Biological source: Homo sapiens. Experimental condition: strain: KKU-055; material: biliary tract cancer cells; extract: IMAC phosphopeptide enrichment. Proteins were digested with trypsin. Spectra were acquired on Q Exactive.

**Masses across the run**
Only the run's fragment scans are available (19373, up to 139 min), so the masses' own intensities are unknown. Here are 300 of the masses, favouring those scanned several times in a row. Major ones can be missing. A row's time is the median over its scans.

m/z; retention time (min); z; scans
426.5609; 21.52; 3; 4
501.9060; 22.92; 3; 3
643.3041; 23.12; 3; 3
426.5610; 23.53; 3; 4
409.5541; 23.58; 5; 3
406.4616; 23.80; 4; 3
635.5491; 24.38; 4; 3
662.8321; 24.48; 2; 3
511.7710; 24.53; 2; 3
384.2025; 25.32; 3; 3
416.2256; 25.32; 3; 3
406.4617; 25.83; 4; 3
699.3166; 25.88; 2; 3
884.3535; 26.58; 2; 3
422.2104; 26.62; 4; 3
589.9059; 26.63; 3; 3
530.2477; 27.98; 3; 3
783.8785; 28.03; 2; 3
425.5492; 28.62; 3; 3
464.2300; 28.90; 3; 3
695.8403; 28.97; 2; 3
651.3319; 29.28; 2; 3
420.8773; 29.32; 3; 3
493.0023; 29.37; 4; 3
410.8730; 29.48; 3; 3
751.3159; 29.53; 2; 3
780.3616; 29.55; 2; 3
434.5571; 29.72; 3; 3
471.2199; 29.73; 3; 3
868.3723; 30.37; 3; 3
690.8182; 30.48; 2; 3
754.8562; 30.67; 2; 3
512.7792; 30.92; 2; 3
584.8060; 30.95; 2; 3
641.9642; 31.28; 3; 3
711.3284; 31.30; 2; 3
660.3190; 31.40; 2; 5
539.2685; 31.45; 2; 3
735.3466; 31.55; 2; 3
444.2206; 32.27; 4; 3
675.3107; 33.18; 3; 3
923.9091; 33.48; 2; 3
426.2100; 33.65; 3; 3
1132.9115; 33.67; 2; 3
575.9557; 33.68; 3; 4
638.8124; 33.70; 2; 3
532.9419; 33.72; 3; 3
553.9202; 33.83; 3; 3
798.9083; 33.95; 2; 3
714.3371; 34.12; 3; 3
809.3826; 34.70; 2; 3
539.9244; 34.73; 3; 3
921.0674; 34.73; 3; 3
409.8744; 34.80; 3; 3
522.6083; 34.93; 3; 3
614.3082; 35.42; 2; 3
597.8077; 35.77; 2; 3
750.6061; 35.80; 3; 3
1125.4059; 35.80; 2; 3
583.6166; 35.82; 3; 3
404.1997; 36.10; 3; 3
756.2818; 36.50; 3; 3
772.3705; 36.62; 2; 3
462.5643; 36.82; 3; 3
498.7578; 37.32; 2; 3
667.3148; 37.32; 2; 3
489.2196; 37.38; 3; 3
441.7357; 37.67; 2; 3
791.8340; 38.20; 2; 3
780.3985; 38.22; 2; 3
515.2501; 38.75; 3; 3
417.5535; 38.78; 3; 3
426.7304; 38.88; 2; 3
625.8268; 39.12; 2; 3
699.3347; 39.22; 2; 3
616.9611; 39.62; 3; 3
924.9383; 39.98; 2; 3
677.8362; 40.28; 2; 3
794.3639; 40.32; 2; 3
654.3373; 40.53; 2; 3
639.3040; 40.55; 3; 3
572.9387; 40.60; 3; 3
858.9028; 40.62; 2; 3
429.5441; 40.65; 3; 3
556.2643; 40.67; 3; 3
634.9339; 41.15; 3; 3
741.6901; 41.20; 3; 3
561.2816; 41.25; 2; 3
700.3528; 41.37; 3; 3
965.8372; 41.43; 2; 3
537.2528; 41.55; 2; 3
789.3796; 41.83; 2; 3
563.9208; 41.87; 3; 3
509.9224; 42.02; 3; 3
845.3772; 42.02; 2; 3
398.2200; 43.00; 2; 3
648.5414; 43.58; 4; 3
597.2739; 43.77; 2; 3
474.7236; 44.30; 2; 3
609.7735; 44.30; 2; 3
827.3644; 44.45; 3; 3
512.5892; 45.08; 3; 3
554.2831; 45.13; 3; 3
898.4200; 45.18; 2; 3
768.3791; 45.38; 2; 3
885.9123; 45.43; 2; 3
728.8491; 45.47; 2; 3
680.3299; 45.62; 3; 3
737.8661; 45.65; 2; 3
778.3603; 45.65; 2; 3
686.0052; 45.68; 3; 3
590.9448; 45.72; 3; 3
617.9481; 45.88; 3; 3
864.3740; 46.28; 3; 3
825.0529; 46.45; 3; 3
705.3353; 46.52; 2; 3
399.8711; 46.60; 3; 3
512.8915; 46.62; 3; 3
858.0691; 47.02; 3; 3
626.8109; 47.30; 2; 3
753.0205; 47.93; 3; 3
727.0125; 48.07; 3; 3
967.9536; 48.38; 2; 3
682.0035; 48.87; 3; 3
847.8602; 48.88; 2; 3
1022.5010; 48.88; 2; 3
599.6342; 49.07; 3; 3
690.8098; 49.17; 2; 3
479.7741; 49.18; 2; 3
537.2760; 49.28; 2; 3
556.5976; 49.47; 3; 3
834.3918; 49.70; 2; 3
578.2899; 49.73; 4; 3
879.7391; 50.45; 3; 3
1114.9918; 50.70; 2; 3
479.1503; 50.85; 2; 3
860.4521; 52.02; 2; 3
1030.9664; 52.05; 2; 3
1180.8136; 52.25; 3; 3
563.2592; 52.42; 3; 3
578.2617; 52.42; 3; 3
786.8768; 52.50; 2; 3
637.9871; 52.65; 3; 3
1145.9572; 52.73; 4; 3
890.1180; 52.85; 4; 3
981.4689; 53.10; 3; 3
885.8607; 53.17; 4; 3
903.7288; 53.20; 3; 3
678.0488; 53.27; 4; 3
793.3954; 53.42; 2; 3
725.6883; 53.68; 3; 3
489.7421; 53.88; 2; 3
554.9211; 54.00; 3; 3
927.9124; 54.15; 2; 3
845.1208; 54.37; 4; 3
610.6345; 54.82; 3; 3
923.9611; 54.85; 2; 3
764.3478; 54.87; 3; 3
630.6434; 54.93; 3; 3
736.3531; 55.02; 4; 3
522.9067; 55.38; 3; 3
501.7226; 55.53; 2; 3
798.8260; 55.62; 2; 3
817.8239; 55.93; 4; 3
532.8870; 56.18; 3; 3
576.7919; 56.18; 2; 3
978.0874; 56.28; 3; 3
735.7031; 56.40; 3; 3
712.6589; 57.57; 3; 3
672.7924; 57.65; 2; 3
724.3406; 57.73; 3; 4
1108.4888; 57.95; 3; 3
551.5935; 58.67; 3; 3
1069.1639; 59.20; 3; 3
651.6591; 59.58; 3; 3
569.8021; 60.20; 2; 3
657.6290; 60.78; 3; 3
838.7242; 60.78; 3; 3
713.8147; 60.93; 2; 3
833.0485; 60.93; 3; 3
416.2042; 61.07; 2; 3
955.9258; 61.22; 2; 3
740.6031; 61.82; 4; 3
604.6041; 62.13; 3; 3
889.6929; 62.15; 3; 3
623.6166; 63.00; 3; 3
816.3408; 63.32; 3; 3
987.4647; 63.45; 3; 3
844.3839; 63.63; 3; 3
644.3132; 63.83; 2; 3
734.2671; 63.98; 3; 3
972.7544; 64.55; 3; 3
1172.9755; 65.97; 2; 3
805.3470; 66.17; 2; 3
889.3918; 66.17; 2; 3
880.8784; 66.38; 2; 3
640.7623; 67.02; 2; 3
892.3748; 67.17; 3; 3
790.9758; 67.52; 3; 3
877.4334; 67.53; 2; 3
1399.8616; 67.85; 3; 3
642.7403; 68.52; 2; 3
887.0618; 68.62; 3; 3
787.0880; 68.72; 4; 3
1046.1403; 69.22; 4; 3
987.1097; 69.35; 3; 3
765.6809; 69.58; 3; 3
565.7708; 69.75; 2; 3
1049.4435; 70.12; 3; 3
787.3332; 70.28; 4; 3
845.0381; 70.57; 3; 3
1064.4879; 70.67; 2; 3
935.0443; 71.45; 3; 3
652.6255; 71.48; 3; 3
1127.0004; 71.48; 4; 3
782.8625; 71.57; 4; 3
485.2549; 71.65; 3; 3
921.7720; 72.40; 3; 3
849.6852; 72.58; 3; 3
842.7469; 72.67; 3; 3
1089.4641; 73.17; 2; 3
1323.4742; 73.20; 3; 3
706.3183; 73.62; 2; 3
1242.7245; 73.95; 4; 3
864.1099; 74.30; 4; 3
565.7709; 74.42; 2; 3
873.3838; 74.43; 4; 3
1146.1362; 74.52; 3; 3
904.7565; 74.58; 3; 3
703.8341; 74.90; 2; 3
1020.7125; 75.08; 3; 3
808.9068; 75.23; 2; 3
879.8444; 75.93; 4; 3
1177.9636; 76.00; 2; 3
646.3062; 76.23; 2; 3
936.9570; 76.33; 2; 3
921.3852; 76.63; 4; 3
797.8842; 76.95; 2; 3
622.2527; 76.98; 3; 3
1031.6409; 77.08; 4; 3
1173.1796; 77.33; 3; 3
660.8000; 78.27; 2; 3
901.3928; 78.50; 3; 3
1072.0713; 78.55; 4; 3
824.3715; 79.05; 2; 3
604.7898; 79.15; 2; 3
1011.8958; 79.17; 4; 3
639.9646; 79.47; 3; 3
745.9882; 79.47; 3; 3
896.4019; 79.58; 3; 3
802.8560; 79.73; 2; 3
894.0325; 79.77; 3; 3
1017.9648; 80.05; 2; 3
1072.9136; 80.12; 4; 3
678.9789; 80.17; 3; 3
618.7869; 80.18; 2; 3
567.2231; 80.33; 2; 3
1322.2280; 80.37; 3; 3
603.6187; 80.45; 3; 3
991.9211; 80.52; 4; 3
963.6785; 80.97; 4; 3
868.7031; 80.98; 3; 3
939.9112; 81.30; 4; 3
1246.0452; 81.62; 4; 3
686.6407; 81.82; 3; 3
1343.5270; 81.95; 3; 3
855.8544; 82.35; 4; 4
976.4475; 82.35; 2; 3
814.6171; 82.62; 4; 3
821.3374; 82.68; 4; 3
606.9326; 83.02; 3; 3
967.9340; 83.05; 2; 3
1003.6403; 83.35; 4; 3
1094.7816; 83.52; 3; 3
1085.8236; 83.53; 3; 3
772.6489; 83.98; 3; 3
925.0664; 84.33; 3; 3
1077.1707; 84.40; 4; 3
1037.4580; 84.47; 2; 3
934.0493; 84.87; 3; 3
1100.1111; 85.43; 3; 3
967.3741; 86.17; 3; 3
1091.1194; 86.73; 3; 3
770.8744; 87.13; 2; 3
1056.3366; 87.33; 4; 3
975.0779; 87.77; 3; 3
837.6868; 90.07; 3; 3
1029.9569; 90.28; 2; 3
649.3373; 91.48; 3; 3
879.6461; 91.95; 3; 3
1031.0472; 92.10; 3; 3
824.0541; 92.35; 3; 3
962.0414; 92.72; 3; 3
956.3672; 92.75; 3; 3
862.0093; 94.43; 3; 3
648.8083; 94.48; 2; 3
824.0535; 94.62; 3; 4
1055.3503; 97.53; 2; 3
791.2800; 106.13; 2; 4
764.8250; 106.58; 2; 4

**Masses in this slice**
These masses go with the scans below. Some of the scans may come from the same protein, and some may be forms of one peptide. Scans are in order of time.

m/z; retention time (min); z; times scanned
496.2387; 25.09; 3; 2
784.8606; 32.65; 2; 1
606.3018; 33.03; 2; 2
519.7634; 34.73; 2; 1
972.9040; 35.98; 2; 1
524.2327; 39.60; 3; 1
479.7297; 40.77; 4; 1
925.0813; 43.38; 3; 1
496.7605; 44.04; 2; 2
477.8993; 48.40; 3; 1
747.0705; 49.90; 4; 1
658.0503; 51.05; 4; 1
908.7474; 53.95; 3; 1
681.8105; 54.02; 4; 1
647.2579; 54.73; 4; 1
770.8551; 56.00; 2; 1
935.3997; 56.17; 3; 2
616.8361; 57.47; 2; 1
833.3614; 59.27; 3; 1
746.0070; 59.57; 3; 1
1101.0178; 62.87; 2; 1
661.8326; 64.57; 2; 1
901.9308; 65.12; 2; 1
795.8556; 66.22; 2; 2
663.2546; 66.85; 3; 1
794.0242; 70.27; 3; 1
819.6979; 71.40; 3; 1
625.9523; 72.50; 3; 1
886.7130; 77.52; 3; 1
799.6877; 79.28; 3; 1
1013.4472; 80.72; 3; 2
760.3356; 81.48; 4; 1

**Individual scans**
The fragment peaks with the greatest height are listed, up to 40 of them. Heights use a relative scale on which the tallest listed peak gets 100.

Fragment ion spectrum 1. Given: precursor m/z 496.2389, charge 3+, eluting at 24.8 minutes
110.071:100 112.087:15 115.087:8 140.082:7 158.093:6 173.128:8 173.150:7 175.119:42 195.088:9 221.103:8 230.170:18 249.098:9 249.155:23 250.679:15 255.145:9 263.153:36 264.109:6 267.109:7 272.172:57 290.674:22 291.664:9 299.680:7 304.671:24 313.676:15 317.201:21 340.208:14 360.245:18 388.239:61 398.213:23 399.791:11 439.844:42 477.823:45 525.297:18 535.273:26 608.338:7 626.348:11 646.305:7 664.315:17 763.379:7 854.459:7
Match: [+229.1629]-SAHTVEHGS[+79.9663]PR
How sure: 0.99
Competing matches: none
Protein: Scavenger receptor class F member 2 (SCARF2, Q96GP6)
Fragment matches:
110.07 → imm(H)
112.09 → imm(R-NH3)
158.09 → y1-NH3
175.12 → y1
195.09 → internal HG
230.17 → cleaved tag
249.10 → internal EH-H2O
255.15 → y2-NH3
263.15 → b3^2+
267.11 → internal EH
272.17 → y2
304.67 → b4-H2O^2+
313.68 → b4^2+
317.20 → b1
360.25 → a2
388.24 → b2
398.21 → y4-H3PO4
525.30 → b3
535.27 → y5-H3PO4
608.34 → b4-H2O
626.35 → b4
664.32 → y6-H3PO4
763.38 → y7-H3PO4
854.46 → b6

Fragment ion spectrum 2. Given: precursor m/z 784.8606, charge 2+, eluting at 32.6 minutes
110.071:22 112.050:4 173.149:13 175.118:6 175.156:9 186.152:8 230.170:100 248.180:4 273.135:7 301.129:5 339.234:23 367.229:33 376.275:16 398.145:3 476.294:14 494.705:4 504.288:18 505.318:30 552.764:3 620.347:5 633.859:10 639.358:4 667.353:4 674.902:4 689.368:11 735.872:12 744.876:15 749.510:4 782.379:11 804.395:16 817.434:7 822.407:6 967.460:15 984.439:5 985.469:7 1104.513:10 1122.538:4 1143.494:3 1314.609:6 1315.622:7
Match: [+229.1629]-HHYDS[+79.9663]DEK[+229.1629]
How sure: 0.99
Competing matches: none
Protein: ATP-dependent RNA helicase DDX50 (DDX50, Q9BQ39)
Fragment matches:
110.07 → imm(H)
230.17 → cleaved tag
273.14 → internal HY-CO
301.13 → internal HY
339.23 → a1
367.23 → b1
376.28 → y1
476.29 → a2
504.29 → b2
505.32 → y2
552.76 → y7-H3PO4^2+
620.35 → y3
639.36 → a3
667.35 → b3
689.37 → y4-H3PO4
735.87 → precursor-H3PO4^2+
782.38 → b4
804.40 → y5-H3PO4
967.46 → y6-H3PO4
1104.51 → y7-H3PO4

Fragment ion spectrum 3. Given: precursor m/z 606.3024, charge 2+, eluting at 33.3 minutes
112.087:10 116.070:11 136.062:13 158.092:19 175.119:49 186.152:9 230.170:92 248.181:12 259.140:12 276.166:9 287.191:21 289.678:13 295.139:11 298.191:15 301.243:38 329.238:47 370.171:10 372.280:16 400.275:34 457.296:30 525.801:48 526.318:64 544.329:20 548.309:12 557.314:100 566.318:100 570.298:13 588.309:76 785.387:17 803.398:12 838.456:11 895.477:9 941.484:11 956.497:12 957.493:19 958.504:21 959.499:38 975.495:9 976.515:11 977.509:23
Match: [+229.1629]-VQS[+79.9663]PSQTR
How sure: 0.95
Competing matches: [+229.1629]-VQSPS[+79.9663]QTR - 0.05
Protein: Nucleosome-remodeling factor subunit BPTF (BPTF, Q12830)
Fragment matches, assuming the first:
112.09 → imm(R-NH3)
158.09 → y1-NH3
175.12 → y1
230.17 → cleaved tag
259.14 → y2-NH3
276.17 → y2
301.24 → a1
329.24 → b1
457.30 → b2
526.32 → b3-H3PO4
557.31 → precursor-H3PO4^2+
570.30 → y5-H2O
588.31 → y5
785.39 → y7-H3PO4
838.46 → b6-H3PO4

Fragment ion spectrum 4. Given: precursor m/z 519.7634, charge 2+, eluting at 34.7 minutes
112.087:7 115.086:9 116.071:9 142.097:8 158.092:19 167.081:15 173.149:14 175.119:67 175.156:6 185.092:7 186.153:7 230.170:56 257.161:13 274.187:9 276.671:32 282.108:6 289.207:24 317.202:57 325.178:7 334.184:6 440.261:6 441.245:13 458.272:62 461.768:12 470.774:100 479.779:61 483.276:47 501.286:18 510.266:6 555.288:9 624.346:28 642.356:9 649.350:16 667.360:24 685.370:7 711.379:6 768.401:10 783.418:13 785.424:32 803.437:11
Match: [+229.1629]-SPS[+79.9663]PSVR
How sure: 0.95
Competing matches: none
Protein: Nuclear receptor corepressor 1 (NCOR1, O75376) (or a close relative)
Fragment matches:
112.09 → imm(R-NH3)
158.09 → y1-NH3
167.08 → internal PS-H2O
175.12 → y1
185.09 → internal PS
230.17 → cleaved tag
257.16 → y2-NH3
274.19 → y2
289.21 → a1
317.20 → b1
440.26 → y4-H2O
441.25 → y4-NH3
458.27 → y4
470.77 → precursor-H3PO4^2+
483.28 → b3-H3PO4
624.35 → y6-H3PO4
667.36 → b5-H3PO4

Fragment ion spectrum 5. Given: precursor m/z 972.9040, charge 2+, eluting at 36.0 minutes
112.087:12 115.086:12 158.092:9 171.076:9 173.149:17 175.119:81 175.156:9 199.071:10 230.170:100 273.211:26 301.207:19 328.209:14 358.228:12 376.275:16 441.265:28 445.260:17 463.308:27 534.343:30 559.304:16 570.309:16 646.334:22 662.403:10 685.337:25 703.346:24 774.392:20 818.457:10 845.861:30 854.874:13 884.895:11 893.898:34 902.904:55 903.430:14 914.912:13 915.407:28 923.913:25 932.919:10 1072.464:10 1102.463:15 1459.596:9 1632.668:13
Match: [+229.1629]-AGT[+79.9663]EDEEEEEEGRR
How sure: 0.99
Competing matches: none
Protein: Proteasome assembly chaperone 1 (PSMG1, O95456)
Fragment matches:
112.09 → imm(R-NH3)
158.09 → y1-NH3
175.12 → y1
230.17 → cleaved tag
273.21 → a1
301.21 → b1
358.23 → b2
441.27 → b3-H3PO4
570.31 → b4-H3PO4
646.33 → y5
685.34 → b5-H3PO4
923.91 → precursor-H3PO4^2+
1072.46 → b8-H3PO4
1459.60 → b11-H3PO4

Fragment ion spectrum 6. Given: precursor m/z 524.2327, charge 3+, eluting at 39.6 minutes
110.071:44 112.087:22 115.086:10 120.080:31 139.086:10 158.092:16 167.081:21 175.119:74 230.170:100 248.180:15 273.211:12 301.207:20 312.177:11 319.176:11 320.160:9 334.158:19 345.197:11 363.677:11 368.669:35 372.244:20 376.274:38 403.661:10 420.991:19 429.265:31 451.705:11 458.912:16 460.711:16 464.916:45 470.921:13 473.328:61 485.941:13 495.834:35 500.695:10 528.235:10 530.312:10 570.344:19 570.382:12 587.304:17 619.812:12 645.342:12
Match: [+229.1629]-AAGTDGS[+79.9663]DFQHR
How sure: 0.98
Competing matches: none
Protein: Protein jagunal homolog 1 (JAGN1, Q8N5M9)
Fragment matches:
110.07 → imm(H)
112.09 → imm(R-NH3)
120.08 → imm(F)
158.09 → y1-NH3
175.12 → y1
230.17 → cleaved tag
273.21 → a1
301.21 → b1
312.18 → y2
372.24 → b2
429.27 → b3
530.31 → b4
587.30 → y4
645.34 → b5

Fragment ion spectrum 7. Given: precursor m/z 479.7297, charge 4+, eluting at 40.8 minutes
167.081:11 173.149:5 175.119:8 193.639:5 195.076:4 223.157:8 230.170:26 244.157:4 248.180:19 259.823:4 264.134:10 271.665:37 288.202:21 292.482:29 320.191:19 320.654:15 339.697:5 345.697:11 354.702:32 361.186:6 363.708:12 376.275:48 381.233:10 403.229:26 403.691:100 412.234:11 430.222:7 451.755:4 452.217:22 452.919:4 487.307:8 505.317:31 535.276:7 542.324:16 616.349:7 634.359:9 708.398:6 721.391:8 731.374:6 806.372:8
Match: [+229.1629]-RSS[+79.9663]PS[+79.9663]PPPSEEK[+229.1629]
How sure: 0.85
Competing matches: [+229.1629]-RS[+79.9663]SPS[+79.9663]PPPSEEK[+229.1629] - 0.10
Protein: Sorting nexin-11 (SNX11, Q9Y5W9)
Fragment matches, assuming the first:
193.64 → b1^2+
230.17 → cleaved tag
244.16 → y2-H2O^2+
271.67 → b3-H3PO4^2+
320.19 → b4-H3PO4^2+
320.65 → b3^2+
376.28 → y1
403.69 → b5-H3PO4^2+
452.22 → b6-H3PO4^2+
487.31 → y2-H2O
505.32 → y2
542.32 → b3-H3PO4
616.35 → y3-H2O
634.36 → y3
721.39 → y4
806.37 → b5-H3PO4

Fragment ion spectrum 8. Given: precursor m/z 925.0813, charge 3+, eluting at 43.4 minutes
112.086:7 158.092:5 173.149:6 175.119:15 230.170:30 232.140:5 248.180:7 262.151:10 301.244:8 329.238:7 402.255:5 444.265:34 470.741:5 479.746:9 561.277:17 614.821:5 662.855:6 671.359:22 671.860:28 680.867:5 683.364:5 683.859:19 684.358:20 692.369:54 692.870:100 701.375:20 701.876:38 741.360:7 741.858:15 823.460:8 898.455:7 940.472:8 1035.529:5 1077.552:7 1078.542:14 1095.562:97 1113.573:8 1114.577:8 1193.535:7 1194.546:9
Match: no peptide assigned

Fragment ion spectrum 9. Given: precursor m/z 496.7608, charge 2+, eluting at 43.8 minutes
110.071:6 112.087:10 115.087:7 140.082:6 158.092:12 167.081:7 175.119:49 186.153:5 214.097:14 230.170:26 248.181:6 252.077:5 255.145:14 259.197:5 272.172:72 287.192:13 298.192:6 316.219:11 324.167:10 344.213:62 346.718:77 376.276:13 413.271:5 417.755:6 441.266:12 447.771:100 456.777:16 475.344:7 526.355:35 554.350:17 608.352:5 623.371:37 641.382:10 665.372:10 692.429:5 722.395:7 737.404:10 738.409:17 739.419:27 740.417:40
Match: [+229.1629]-GGPLS[+79.9663]PR
How sure: 0.99
Competing matches: none
Protein: Trinucleotide repeat-containing gene 18 protein (TNRC18, O15417)
Fragment matches:
112.09 → imm(R-NH3)
158.09 → y1-NH3
175.12 → y1
230.17 → cleaved tag
255.15 → y2-NH3
259.20 → a1
272.17 → y2
287.19 → b1
316.22 → a2
344.21 → b2
413.27 → a3
441.27 → b3
447.77 → precursor-H3PO4^2+
526.36 → a4
554.35 → b4
608.35 → y6-H3PO4
623.37 → b5-H3PO4

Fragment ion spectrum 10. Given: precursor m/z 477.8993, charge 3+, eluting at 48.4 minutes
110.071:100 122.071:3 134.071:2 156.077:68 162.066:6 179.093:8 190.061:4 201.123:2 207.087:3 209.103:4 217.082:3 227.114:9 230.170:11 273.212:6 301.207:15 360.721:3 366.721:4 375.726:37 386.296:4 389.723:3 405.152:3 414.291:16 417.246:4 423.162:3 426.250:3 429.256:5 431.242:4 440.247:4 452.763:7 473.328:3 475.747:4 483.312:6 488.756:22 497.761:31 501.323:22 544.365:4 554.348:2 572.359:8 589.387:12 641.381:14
Match: [+229.1629]-ALSAS[+79.9663]HTDLAH
How sure: 0.90
Competing matches: [+229.1629]-ALSASHT[+79.9663]DLAH - 0.10
Protein: Isoform N of Kinesin light chain 1 (KLC1, Q07866-6) (or a close relative)
Fragment matches, assuming the first:
110.07 → imm(H)
156.08 → y1
201.12 → internal LS
209.10 → y2-H2O
217.08 → internal TD
227.11 → y2
230.17 → cleaved tag
273.21 → a1
301.21 → b1
386.30 → a2
389.72 → b6-H3PO4^2+
414.29 → b2
440.25 → b7-H3PO4^2+
473.33 → a3
483.31 → b3-H2O
497.76 → b8-H3PO4^2+
501.32 → b3
544.37 → a4
554.35 → b4-H2O
572.36 → b4
641.38 → b5-H3PO4

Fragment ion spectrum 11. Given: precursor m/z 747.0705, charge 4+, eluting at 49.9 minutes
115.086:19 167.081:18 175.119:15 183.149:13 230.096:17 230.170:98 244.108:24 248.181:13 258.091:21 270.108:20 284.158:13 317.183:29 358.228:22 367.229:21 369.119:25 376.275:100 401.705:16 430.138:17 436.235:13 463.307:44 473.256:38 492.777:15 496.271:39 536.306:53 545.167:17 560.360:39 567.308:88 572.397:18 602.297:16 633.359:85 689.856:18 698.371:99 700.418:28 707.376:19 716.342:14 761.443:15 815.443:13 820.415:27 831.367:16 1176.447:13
Match: [+229.1629]-HEAPSS[+79.9663]PISGQPC[+57.0215]GDDQNAS[+79.9663]PSK[+229.1629] at M+1
How sure: 0.60
Competing matches: [+229.1629]-HEAPS[+79.9663]SPISGQPC[+57.0215]GDDQNAS[+79.9663]PSK[+229.1629] at M+1 - 0.15; [+229.1629]-HEAPSS[+79.9663]PIS[+79.9663]GQPC[+57.0215]GDDQNASPSK[+229.1629] at M+1 - 0.05; [+229.1629]-HEAPSSPIS[+79.9663]GQPC[+57.0215]GDDQNAS[+79.9663]PSK[+229.1629] at M+1 - 0.05
Protein: Nuclear receptor corepressor 1 (NCOR1, O75376), if the peptide is right
Fragment matches, assuming the first:
230.17 → cleaved tag
284.16 → b3^2+
367.23 → b1
376.28 → y1
430.14 → internal PC[+57.0215]GD
463.31 → y2
496.27 → b2
545.17 → internal PC[+57.0215]GDD
560.36 → y3
567.31 → b3
700.42 → y5-H3PO4
820.42 → b6-H3PO4

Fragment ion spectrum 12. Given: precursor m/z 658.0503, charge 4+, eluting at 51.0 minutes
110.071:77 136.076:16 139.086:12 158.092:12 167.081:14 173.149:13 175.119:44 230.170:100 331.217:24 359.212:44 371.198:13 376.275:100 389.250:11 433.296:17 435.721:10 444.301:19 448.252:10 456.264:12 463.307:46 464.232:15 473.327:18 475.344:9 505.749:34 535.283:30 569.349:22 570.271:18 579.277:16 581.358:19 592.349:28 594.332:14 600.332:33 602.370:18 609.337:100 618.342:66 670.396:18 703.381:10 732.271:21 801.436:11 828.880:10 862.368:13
Match: [+229.1629]-EPLTMHSDREDDTAS[+79.9663]VSTATR at M+1
How sure: 0.70
Competing matches: [+229.1629]-EPLTMHS[+79.9663]DREDDTASVSTATR at M+1 - 0.10; [+229.1629]-EPLTMHSDREDDT[+79.9663]ASVSTATR at M+1 - 0.05
Protein: Kin of IRRE-like protein 1 (KIRREL1, Q96J84)
Fragment matches, assuming the first:
110.07 → imm(H)
158.09 → y1-NH3
175.12 → y1
230.17 → cleaved tag
331.22 → a1
359.21 → b1
448.25 → y4
456.26 → b2
535.28 → y5
569.35 → b3
670.40 → b4
801.44 → b5

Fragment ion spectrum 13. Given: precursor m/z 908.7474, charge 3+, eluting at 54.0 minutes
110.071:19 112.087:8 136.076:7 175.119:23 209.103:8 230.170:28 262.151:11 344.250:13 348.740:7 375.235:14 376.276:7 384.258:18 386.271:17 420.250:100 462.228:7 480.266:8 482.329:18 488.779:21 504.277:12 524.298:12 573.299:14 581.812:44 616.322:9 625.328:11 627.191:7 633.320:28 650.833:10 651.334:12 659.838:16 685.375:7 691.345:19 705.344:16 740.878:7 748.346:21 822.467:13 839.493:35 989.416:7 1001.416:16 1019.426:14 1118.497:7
Match: [+229.1629]-RLPQDHADSC[+57.0215]VVSS[+79.9663]DDEELSR
How sure: 0.55
Competing matches: [+229.1629]-RLPQDHADSC[+57.0215]VVS[+79.9663]SDDEELSR - 0.40
Protein: E3 ubiquitin-protein ligase RNF4 (RNF4, P78317)
Fragment matches, assuming the first:
110.07 → imm(H)
112.09 → imm(R-NH3)
175.12 → y1
209.10 → internal HA
230.17 → cleaved tag
262.15 → y2
375.24 → y3
386.27 → b1
420.25 → b5^2+
480.27 → b6-NH3^2+
482.33 → b2-NH3
488.78 → b6^2+
504.28 → y4
524.30 → b7^2+
573.30 → b8-NH3^2+
581.81 → b8^2+
616.32 → b9-H2O^2+
625.33 → b9^2+
633.32 → y5
705.34 → b10^2+
748.35 → y6
822.47 → b5-NH3
839.49 → b5
1019.43 → y9-H3PO4
1118.50 → y10-H3PO4

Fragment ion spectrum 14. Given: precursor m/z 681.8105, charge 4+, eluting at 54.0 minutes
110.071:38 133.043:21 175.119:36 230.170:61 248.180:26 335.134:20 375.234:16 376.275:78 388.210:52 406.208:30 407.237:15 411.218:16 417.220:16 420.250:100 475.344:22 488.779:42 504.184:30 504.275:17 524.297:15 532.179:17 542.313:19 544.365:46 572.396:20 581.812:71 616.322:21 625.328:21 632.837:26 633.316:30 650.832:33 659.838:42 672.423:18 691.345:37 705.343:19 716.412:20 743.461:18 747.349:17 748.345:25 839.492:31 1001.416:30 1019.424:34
Match: [+229.1629]-RLPQDHADSC[+57.0215]VVSS[+79.9663]DDEELSR
How sure: 0.50
Competing matches: [+229.1629]-RLPQDHADSC[+57.0215]VVS[+79.9663]SDDEELSR - 0.50
Protein: E3 ubiquitin-protein ligase RNF4 (RNF4, P78317)
Fragment matches, assuming the first:
110.07 → imm(H)
133.04 → imm(C(cam))
175.12 → y1
230.17 → cleaved tag
375.23 → y3
388.21 → b8^3+
417.22 → b9^3+
420.25 → b5^2+
488.78 → b6^2+
504.28 → y4
524.30 → b7^2+
581.81 → b8^2+
616.32 → b9-H2O^2+
625.33 → b9^2+
633.32 → y5
705.34 → b10^2+
748.35 → y6
839.49 → b5
1019.42 → y9-H3PO4

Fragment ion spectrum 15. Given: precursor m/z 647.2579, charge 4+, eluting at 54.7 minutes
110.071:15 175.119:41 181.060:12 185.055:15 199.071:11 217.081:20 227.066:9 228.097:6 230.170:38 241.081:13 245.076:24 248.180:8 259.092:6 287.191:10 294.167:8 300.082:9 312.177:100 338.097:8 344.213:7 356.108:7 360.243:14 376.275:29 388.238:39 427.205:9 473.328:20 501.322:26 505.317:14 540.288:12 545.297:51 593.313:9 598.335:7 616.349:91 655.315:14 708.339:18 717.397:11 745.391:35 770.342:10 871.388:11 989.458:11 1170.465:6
Match: [+229.1629]-GTLDEEDEEADS[+79.9663]DTDDIDHR
How sure: 0.95
Competing matches: none
Protein: GPN-loop GTPase 1 (GPN1, Q9HCN4)
Fragment matches:
110.07 → imm(H)
175.12 → y1
199.07 → internal DT-H2O
217.08 → internal DT
227.07 → internal DE-H2O
230.17 → cleaved tag
241.08 → internal EE-H2O
245.08 → internal DE
259.09 → internal EE
287.19 → b1
294.17 → y2-H2O
312.18 → y2
360.24 → a2
388.24 → b2
427.21 → y3
473.33 → a3
501.32 → b3
540.29 → y4
598.34 → b4-H2O
616.35 → b4
655.32 → y5
717.40 → a5
745.39 → b5
770.34 → y6
871.39 → y7
989.46 → b7
1170.47 → y10-H3PO4

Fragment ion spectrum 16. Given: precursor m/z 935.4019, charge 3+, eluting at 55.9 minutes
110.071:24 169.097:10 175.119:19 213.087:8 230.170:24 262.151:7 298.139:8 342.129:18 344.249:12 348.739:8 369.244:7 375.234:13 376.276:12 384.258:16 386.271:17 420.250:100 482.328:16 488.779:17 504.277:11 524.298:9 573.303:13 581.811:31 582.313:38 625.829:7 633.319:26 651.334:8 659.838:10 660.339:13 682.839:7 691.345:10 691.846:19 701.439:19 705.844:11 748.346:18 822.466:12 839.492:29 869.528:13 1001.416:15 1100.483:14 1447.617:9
Match: [+229.1629]-RLPQDHADSC[+57.0215]VVS[+79.9663]S[+79.9663]DDEELSR
How sure: 0.50
Competing matches: [+229.1629]-RLPQDHADS[+79.9663]C[+57.0215]VVS[+79.9663]SDDEELSR - 0.25; [+229.1629]-RLPQDHADS[+79.9663]C[+57.0215]VVSS[+79.9663]DDEELSR - 0.20
Protein: E3 ubiquitin-protein ligase RNF4 (RNF4, P78317)
Fragment matches, assuming the first:
110.07 → imm(H)
175.12 → y1
230.17 → cleaved tag
262.15 → y2
375.23 → y3
386.27 → b1
420.25 → b5^2+
482.33 → b2-NH3
488.78 → b6^2+
504.28 → y4
524.30 → b7^2+
573.30 → b8-NH3^2+
581.81 → b8^2+
582.31 → b8^2+ 13C
633.32 → y5
748.35 → y6
822.47 → b5-NH3
839.49 → b5

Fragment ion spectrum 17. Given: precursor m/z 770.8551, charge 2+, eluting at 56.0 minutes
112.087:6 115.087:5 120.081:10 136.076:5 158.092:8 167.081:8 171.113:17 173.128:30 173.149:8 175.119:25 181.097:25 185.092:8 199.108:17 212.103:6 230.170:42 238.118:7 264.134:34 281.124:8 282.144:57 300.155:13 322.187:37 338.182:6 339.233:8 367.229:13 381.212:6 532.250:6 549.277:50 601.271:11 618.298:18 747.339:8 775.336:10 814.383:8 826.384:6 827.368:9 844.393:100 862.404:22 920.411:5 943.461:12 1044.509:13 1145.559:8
Match: [+229.1629]-HFIS[+79.9663]EDAQER
How sure: 0.55
Competing matches: none
Fragment matches:
112.09 → imm(R-NH3)
120.08 → imm(F)
158.09 → y1-NH3
175.12 → y1
230.17 → cleaved tag
339.23 → a1
367.23 → b1
747.34 → y6

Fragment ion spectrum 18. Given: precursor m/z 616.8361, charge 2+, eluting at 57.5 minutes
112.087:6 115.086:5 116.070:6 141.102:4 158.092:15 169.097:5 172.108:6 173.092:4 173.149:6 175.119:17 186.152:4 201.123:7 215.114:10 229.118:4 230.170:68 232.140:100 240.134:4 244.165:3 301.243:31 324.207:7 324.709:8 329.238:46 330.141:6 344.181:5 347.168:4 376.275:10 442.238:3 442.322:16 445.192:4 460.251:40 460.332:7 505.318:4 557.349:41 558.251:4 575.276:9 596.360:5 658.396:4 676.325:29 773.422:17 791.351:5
Match: [+229.1629]-VC[+57.0215]AVNEVGR
How sure: 0.65
Competing matches: [+229.1629]-SVLEDSTPR - 0.05
Protein: Protein sidekick-1 (SDK1, Q7Z5N4), if the peptide is right
Fragment matches, assuming the first:
112.09 → imm(R-NH3)
158.09 → y1-NH3
175.12 → y1
201.12 → internal EV-CO
215.11 → y2-NH3
229.12 → internal EV
230.17 → cleaved tag
232.14 → y2
301.24 → a1
329.24 → b1
442.24 → y4-H2O
460.25 → y4
773.42 → b5

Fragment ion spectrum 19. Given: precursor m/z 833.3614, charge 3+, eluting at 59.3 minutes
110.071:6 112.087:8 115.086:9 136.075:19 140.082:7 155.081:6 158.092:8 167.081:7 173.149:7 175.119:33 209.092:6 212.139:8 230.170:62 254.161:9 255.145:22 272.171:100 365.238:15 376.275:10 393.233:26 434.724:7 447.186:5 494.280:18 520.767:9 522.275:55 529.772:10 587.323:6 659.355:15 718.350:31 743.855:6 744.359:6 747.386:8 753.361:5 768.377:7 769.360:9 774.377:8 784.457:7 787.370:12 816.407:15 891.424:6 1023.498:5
Match: [+229.1629]-YEPQS[+79.9663]PGYEPRS[+79.9663]PGYEPR
How sure: 0.98
Competing matches: none
Protein: Zinc finger protein 768 (ZNF768, Q9H5H4)
Fragment matches:
112.09 → imm(R-NH3)
136.08 → imm(Y)
155.08 → internal PG
158.09 → y1-NH3
175.12 → y1
230.17 → cleaved tag
254.16 → y2-H2O
255.15 → y2-NH3
272.17 → y2
365.24 → a1
393.23 → b1
447.19 → internal PGYE
494.28 → a2
520.77 → y9-H3PO4^2+
522.28 → b2
718.35 → y6
743.86 → y13-H3PO4^2+
744.36 → y13-H3PO4^2+ 13C
747.39 → b4
787.37 → y7-H3PO4
816.41 → b5-H3PO4

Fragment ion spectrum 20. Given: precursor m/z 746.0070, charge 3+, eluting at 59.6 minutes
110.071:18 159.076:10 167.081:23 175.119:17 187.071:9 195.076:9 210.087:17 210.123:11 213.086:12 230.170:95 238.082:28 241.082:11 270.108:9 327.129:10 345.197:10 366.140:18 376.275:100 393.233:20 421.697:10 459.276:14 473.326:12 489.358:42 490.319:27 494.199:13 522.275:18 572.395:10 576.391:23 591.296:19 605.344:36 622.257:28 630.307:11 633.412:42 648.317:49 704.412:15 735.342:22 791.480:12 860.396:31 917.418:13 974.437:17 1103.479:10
Match: [+229.1629]-YES[+79.9663]GPDGGEEDGTGSLK[+229.1629]
How sure: 0.99
Competing matches: none
Protein: Isoform N of Kinesin light chain 1 (KLC1, Q07866-6)
Fragment matches:
159.08 → internal GT
187.07 → internal GE
213.09 → internal PD
230.17 → cleaved tag
270.11 → internal GPD
327.13 → internal GPDG
376.28 → y1
393.23 → b1
489.36 → y2
522.28 → b2
576.39 → y3
591.30 → b3-H3PO4
633.41 → y4
648.32 → b4-H3PO4
791.48 → y6
860.40 → b6-H3PO4
917.42 → b7-H3PO4
974.44 → b8-H3PO4
1103.48 → b9-H3PO4

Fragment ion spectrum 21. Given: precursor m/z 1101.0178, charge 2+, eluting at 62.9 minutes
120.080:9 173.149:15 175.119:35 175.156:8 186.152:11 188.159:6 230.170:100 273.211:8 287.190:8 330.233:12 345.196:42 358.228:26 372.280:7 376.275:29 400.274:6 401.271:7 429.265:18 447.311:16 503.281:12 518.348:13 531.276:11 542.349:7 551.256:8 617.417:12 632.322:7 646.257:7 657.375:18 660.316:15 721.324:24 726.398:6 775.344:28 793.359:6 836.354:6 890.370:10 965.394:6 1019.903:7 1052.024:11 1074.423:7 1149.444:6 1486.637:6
Match: [+229.1629]-QALDS[+79.9663]EEEEEDVAAK[+229.1629]
How sure: 0.99
Competing matches: none
Protein: Reticulophagy regulator 2 (RETREG2, Q8NC44)
Fragment matches:
230.17 → cleaved tag
330.23 → a1
358.23 → b1
376.28 → y1
401.27 → a2
429.27 → b2
447.31 → y2
518.35 → y3
542.35 → b3
617.42 → y4
657.38 → b4
726.40 → b5-H3PO4
1052.02 → precursor-H3PO4^2+
1486.64 → b11-H3PO4

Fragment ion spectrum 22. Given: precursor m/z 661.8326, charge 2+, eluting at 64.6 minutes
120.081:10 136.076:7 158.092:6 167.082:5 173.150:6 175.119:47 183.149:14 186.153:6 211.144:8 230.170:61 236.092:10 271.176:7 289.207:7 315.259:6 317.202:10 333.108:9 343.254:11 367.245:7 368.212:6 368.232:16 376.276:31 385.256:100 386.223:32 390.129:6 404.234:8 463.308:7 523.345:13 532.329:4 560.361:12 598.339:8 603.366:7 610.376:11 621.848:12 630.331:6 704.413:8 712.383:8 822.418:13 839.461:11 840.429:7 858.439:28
Match: unassigned

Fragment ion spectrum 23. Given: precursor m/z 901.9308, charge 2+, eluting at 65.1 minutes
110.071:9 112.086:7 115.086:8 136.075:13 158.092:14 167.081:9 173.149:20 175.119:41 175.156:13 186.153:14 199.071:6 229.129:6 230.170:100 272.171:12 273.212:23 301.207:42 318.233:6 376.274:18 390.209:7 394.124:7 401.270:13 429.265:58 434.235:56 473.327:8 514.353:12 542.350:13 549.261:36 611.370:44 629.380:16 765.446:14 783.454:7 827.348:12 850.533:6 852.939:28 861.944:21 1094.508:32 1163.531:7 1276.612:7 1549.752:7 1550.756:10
Match: [+229.1629]-AQLS[+79.9663]PGIYDDTSAR
How sure: 0.99
Competing matches: none
Protein: Nuclear receptor corepressor 1 (NCOR1, O75376)
Fragment matches:
112.09 → imm(R-NH3)
136.08 → imm(Y)
158.09 → y1-NH3
175.12 → y1
229.13 → y2-NH3
230.17 → cleaved tag
273.21 → a1
301.21 → b1
394.12 → internal YDD
401.27 → a2
429.27 → b2
434.24 → y4
514.35 → a3
542.35 → b3
549.26 → y5
611.37 → b4-H3PO4
765.45 → b6-H3PO4
827.35 → y7
852.94 → precursor-H3PO4^2+
1094.51 → y10
1163.53 → y11-H3PO4
1276.61 → y12-H3PO4

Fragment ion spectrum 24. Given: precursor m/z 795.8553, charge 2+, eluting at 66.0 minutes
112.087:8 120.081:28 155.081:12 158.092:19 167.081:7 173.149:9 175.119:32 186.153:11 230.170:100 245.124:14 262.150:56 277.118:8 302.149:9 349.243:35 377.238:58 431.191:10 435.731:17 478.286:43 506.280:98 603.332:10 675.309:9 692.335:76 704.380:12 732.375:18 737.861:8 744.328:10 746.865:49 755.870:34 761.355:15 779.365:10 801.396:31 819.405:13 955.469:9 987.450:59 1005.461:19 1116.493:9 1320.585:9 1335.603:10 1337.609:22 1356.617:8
Match: [+229.1629]-FEPES[+79.9663]PGFESR
How sure: 0.99
Competing matches: none
Protein: Zinc finger protein 768 (ZNF768, Q9H5H4)
Fragment matches:
112.09 → imm(R-NH3)
120.08 → imm(F)
155.08 → internal PG
158.09 → y1-NH3
175.12 → y1
230.17 → cleaved tag
245.12 → y2-NH3
262.15 → y2
277.12 → internal FE
302.15 → internal PGF
349.24 → a1
377.24 → b1
431.19 → internal PGFE
478.29 → a2
506.28 → b2
603.33 → b3
675.31 → y6-NH3
692.34 → y6
704.38 → a4
732.38 → b4
746.87 → precursor-H3PO4^2+
761.36 → y7-H3PO4
801.40 → b5-H3PO4
955.47 → b7-H3PO4
987.45 → y9-H3PO4
1116.49 → y10-H3PO4

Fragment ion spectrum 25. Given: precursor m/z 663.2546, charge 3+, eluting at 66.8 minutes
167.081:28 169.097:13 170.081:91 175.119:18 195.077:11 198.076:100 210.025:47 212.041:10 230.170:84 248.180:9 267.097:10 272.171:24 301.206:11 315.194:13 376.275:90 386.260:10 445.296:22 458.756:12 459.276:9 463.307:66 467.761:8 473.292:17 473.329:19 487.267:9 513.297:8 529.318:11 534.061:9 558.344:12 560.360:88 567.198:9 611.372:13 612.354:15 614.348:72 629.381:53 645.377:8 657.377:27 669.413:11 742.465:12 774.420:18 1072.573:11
Match: unknown

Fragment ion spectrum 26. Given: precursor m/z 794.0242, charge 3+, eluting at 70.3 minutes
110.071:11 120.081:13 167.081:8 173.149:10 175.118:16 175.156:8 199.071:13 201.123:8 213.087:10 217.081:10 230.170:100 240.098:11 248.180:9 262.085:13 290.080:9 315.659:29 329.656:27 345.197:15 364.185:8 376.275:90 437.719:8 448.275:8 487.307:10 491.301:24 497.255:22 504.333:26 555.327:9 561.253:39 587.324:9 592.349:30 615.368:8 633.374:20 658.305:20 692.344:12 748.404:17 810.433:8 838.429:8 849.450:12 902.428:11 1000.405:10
Match: [+229.1629]-DM[+15.9949]S[+79.9663]PPFIC[+57.0215]EETDEQK[+229.1629]
How sure: 0.99
Competing matches: none
Protein: EH domain-binding protein 1 (EHBP1, Q8NDI1)
Fragment matches:
120.08 → imm(F)
230.17 → cleaved tag
345.20 → b1
376.28 → y1
487.31 → y2-NH3
504.33 → y2
561.25 → b3-H3PO4
615.37 → y3-H2O
633.37 → y3
658.31 → b4-H3PO4
748.40 → y4
849.45 → y5
902.43 → b6-H3PO4
1000.41 → b6

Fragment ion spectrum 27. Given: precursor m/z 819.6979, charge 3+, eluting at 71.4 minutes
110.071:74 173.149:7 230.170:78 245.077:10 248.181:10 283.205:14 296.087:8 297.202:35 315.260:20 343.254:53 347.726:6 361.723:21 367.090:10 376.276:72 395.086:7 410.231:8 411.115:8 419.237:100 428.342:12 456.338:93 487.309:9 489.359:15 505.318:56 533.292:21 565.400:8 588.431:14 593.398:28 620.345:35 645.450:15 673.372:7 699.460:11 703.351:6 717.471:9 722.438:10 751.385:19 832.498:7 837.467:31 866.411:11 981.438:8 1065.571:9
Match: [+229.1629]-LLHEDLDES[+79.9663]DDDMDEK[+229.1629]
How sure: 0.99
Competing matches: none
Protein: Arf-GAP with SH3 domain, ANK repeat and PH domain-containing protein 2 (ASAP2, O43150)
Fragment matches:
110.07 → imm(H)
230.17 → cleaved tag
245.08 → internal ED
297.20 → b3^2+
315.26 → a1
343.25 → b1
361.72 → b4^2+
376.28 → y1
410.23 → b5-H2O^2+
419.24 → b5^2+
428.34 → a2
456.34 → b2
487.31 → y2-H2O
505.32 → y2
533.29 → b7^2+
565.40 → a3
593.40 → b3
620.35 → y3
722.44 → b4
751.39 → y4
837.47 → b5
866.41 → y5
981.44 → y6
1065.57 → b7

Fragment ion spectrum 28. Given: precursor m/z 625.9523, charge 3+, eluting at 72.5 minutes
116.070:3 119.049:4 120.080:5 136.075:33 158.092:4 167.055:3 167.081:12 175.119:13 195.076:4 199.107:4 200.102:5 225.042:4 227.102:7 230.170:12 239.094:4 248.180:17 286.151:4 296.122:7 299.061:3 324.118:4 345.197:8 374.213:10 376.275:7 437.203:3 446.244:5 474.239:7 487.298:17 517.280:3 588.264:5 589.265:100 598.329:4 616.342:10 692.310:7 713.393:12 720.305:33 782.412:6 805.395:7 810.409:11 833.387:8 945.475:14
Match: [+229.1629]-DEDMLYS[+79.9663]PELAQR
How sure: 0.99
Competing matches: none
Protein: WW domain-binding protein 11 (WBP11, Q9Y2W2)
Fragment matches:
136.08 → imm(Y)
158.09 → y1-NH3
175.12 → y1
199.11 → internal PE-CO
200.10 → internal AQ
227.10 → internal PE
230.17 → cleaved tag
286.15 → y2-NH3
345.20 → b1
374.21 → y3
446.24 → a2
474.24 → b2
487.30 → y4
589.27 → b3
598.33 → y5-H2O
616.34 → y5
692.31 → a4
713.39 → y6
720.31 → b4
782.41 → y7-H3PO4
805.40 → a5
833.39 → b5
945.48 → y8-H3PO4

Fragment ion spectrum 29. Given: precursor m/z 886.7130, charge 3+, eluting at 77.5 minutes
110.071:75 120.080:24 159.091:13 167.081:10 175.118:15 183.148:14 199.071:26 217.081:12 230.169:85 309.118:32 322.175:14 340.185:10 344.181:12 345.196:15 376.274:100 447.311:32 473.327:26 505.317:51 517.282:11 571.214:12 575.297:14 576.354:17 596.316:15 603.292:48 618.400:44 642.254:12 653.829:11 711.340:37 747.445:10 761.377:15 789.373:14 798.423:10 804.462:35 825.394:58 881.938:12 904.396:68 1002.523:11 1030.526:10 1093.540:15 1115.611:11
Match: [+229.1629]-DSGNWDTS[+79.9663]GSELS[+79.9663]EGELEK[+229.1629]
How sure: 0.50
Competing matches: [+229.1629]-DSGNWDT[+79.9663]SGSELS[+79.9663]EGELEK[+229.1629] - 0.25; [+229.1629]-DSGNWDTSGS[+79.9663]ELS[+79.9663]EGELEK[+229.1629] - 0.20
Protein: Pre-mRNA-processing factor 40 homolog A (PRPF40A, O75400)
Fragment matches, assuming the first:
159.09 → imm(W)
230.17 → cleaved tag
345.20 → b1
376.27 → y1
505.32 → y2
575.30 → a4
603.29 → b4
618.40 → y3
747.45 → y4
761.38 → a5
789.37 → b5
804.46 → y5
904.40 → b6
1002.52 → y7-H3PO4
1115.61 → y8-H3PO4

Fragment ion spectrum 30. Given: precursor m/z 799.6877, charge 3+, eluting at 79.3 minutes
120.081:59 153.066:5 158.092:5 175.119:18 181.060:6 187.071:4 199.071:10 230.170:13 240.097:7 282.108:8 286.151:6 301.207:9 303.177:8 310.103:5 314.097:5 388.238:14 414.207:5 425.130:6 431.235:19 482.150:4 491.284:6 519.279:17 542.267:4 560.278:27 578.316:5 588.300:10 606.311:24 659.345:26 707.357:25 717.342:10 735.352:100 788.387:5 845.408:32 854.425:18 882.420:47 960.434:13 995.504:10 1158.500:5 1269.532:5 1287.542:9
Match: [+229.1629]-ASM[+15.9949]SEFLES[+79.9663]EDGEVEQQR at M+1
How sure: 0.55
Competing matches: [+229.1629]-ASM[+15.9949]S[+79.9663]EFLESEDGEVEQQR at M+1 - 0.40
Protein: Polycomb protein SUZ12 (SUZ12, Q15022)
Fragment matches, assuming the first:
120.08 → imm(F)
158.09 → y1-NH3
175.12 → y1
187.07 → internal GE
230.17 → cleaved tag
286.15 → y2-NH3
301.21 → b1
303.18 → y2
388.24 → b2
414.21 → y3-NH3
431.24 → y3
542.27 → y4-H2O
560.28 → y4
659.35 → y5
788.39 → y6
845.41 → y7
960.43 → y8
1158.50 → y10-H3PO4
1287.54 → y11-H3PO4

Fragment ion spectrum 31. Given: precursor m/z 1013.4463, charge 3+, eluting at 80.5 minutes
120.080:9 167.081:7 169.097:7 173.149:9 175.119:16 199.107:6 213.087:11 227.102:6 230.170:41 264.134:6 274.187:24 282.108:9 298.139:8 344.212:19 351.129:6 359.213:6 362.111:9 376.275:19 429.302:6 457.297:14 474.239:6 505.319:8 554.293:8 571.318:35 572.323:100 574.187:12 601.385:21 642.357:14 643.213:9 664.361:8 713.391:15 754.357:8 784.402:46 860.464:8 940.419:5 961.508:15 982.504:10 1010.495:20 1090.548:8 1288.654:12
Match: [+229.1629]-NLDPDPEPPS[+79.9663]PDS[+79.9663]PTETFAAPAEVR
How sure: 0.95
Competing matches: none
Protein: Spindlin interactor and repressor of chromatin-binding protein (SPINDOC, Q9BUA3)
Fragment matches:
120.08 → imm(F)
169.10 → internal AP
175.12 → y1
199.11 → internal PT
213.09 → internal DP
227.10 → internal PE
230.17 → cleaved tag
274.19 → y2
298.14 → internal PAE
344.21 → b1
362.11 → internal PPS[+79.9663]
429.30 → a2
457.30 → b2
554.29 → y5-NH3
571.32 → y5
572.32 → b3
574.19 → internal PPS[+79.9663]PD
642.36 → y6
713.39 → y7
784.40 → b5
860.46 → y8
961.51 → y9
982.50 → a7
1010.50 → b7
1090.55 → y10
1288.65 → y12

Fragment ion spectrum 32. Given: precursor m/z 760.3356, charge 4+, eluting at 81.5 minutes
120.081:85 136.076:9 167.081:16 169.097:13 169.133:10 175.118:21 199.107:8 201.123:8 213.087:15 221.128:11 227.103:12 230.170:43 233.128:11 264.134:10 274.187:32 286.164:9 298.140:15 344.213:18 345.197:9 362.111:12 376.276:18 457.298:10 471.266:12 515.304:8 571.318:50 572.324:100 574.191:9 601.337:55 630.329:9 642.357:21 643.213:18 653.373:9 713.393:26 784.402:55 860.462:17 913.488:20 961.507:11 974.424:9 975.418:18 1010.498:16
The same neutral mass as scan 31, at another charge. Recurring here: scan 31's b7, y1, y2, y5, y6, y7, y8 and y9.
Match: [+229.1629]-NLDPDPEPPS[+79.9663]PDS[+79.9663]PTETFAAPAEVR
How sure: 0.75
Competing matches: [+229.1629]-NLDPDPEPPSPDS[+79.9663]PT[+79.9663]ETFAAPAEVR - 0.10; [+229.1629]-NLDPDPEPPS[+79.9663]PDSPT[+79.9663]ETFAAPAEVR - 0.10
Protein: Spindlin interactor and repressor of chromatin-binding protein (SPINDOC, Q9BUA3)
Fragment matches, assuming the first:
120.08 → imm(F)
169.10 → internal AP
175.12 → y1
199.11 → internal PT
213.09 → internal DP
227.10 → internal PE
230.17 → cleaved tag
274.19 → y2
286.16 → y5^2+
298.14 → internal PAE
344.21 → b1
362.11 → internal PPS[+79.9663]
457.30 → b2
571.32 → y5
572.32 → b3
574.19 → internal PPS[+79.9663]PD
642.36 → y6
713.39 → y7
784.40 → b5
860.46 → y8
961.51 → y9
1010.50 → b7

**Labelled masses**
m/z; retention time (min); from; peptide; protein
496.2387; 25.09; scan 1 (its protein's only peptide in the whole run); [+229.1629]-SAHTVEHGS[+79.9663]PR; SCARF2 (rests on one peptide)
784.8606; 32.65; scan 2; [+229.1629]-HHYDS[+79.9663]DEK[+229.1629]; DDX50
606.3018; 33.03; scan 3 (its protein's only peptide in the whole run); [+229.1629]-VQS[+79.9663]PSQTR (site uncertain); BPTF (rests on one peptide)
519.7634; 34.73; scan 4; [+229.1629]-SPS[+79.9663]PSVR; NCOR1 (or a close relative)
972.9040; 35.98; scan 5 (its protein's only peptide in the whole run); [+229.1629]-AGT[+79.9663]EDEEEEEEGRR; PSMG1 (rests on one peptide)
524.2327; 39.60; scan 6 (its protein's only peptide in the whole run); [+229.1629]-AAGTDGS[+79.9663]DFQHR; JAGN1 (rests on one peptide)
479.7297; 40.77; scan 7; [+229.1629]-RSS[+79.9663]PS[+79.9663]PPPSEEK[+229.1629] (site uncertain); SNX11
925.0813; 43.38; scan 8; unassigned; -
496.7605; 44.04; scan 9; [+229.1629]-GGPLS[+79.9663]PR; TNRC18
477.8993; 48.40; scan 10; [+229.1629]-ALSAS[+79.9663]HTDLAH (site uncertain); KLC1 (or a close relative)
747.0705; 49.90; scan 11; [+229.1629]-HEAPSS[+79.9663]PISGQPC[+57.0215]GDDQNAS[+79.9663]PSK[+229.1629] at M+1 (uncertain); NCOR1, if the peptide is right
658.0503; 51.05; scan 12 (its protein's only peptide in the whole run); [+229.1629]-EPLTMHSDREDDTAS[+79.9663]VSTATR at M+1 (site uncertain); KIRREL1 (rests on one peptide)
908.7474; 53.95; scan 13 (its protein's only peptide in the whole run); [+229.1629]-RLPQDHADSC[+57.0215]VVSS[+79.9663]DDEELSR (site uncertain); RNF4 (rests on one peptide)
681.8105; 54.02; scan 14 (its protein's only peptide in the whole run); [+229.1629]-RLPQDHADSC[+57.0215]VVSS[+79.9663]DDEELSR (site uncertain); RNF4 (rests on one peptide)
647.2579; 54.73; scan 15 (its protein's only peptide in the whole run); [+229.1629]-GTLDEEDEEADS[+79.9663]DTDDIDHR; GPN1 (rests on one peptide)
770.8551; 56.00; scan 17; [+229.1629]-HFIS[+79.9663]EDAQER (uncertain); -
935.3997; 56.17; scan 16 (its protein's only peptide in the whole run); [+229.1629]-RLPQDHADSC[+57.0215]VVS[+79.9663]S[+79.9663]DDEELSR (site uncertain); RNF4 (rests on one peptide)
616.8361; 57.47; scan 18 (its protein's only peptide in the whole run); [+229.1629]-VC[+57.0215]AVNEVGR (uncertain); SDK1, if the peptide is right (rests on one peptide)
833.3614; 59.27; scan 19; [+229.1629]-YEPQS[+79.9663]PGYEPRS[+79.9663]PGYEPR; ZNF768
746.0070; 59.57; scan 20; [+229.1629]-YES[+79.9663]GPDGGEEDGTGSLK[+229.1629]; KLC1
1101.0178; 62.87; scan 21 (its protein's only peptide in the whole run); [+229.1629]-QALDS[+79.9663]EEEEEDVAAK[+229.1629]; RETREG2 (rests on one peptide)
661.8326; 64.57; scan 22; unassigned; -
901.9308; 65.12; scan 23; [+229.1629]-AQLS[+79.9663]PGIYDDTSAR; NCOR1
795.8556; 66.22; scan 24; [+229.1629]-FEPES[+79.9663]PGFESR; ZNF768
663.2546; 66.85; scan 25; unassigned; -
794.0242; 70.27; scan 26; [+229.1629]-DM[+15.9949]S[+79.9663]PPFIC[+57.0215]EETDEQK[+229.1629]; EHBP1
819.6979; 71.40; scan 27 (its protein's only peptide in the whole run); [+229.1629]-LLHEDLDES[+79.9663]DDDMDEK[+229.1629]; ASAP2 (rests on one peptide)
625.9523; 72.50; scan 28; [+229.1629]-DEDMLYS[+79.9663]PELAQR; WBP11
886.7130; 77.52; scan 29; [+229.1629]-DSGNWDTS[+79.9663]GSELS[+79.9663]EGELEK[+229.1629] (site uncertain); PRPF40A
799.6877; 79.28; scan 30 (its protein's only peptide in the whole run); [+229.1629]-ASM[+15.9949]SEFLES[+79.9663]EDGEVEQQR at M+1 (site uncertain); SUZ12 (rests on one peptide)
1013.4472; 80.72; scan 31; [+229.1629]-NLDPDPEPPS[+79.9663]PDS[+79.9663]PTETFAAPAEVR; SPINDOC
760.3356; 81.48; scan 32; [+229.1629]-NLDPDPEPPS[+79.9663]PDS[+79.9663]PTETFAAPAEVR (site uncertain); SPINDOC

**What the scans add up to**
- Scans 4 and 23: 2 peptides of Nuclear receptor corepressor 1 (NCOR1, O75376). These scans cover residues 1469-1482 and 1756-1762 of its 2440 residues. 1 of the peptides could also come from a close relative. Scan 11 may belong here too.
- Scans 10 and 20: 2 peptides of Isoform N of Kinesin light chain 1 (KLC1, Q07866-6). These scans cover residues 532-548 and 618-628 of its 628 residues. 1 of the peptides could also come from a close relative.
- Scans 19 and 24: 2 peptides of Zinc finger protein 768 (ZNF768, Q9H5H4). These scans cover residues 79-89 and 121-138 of its 540 residues.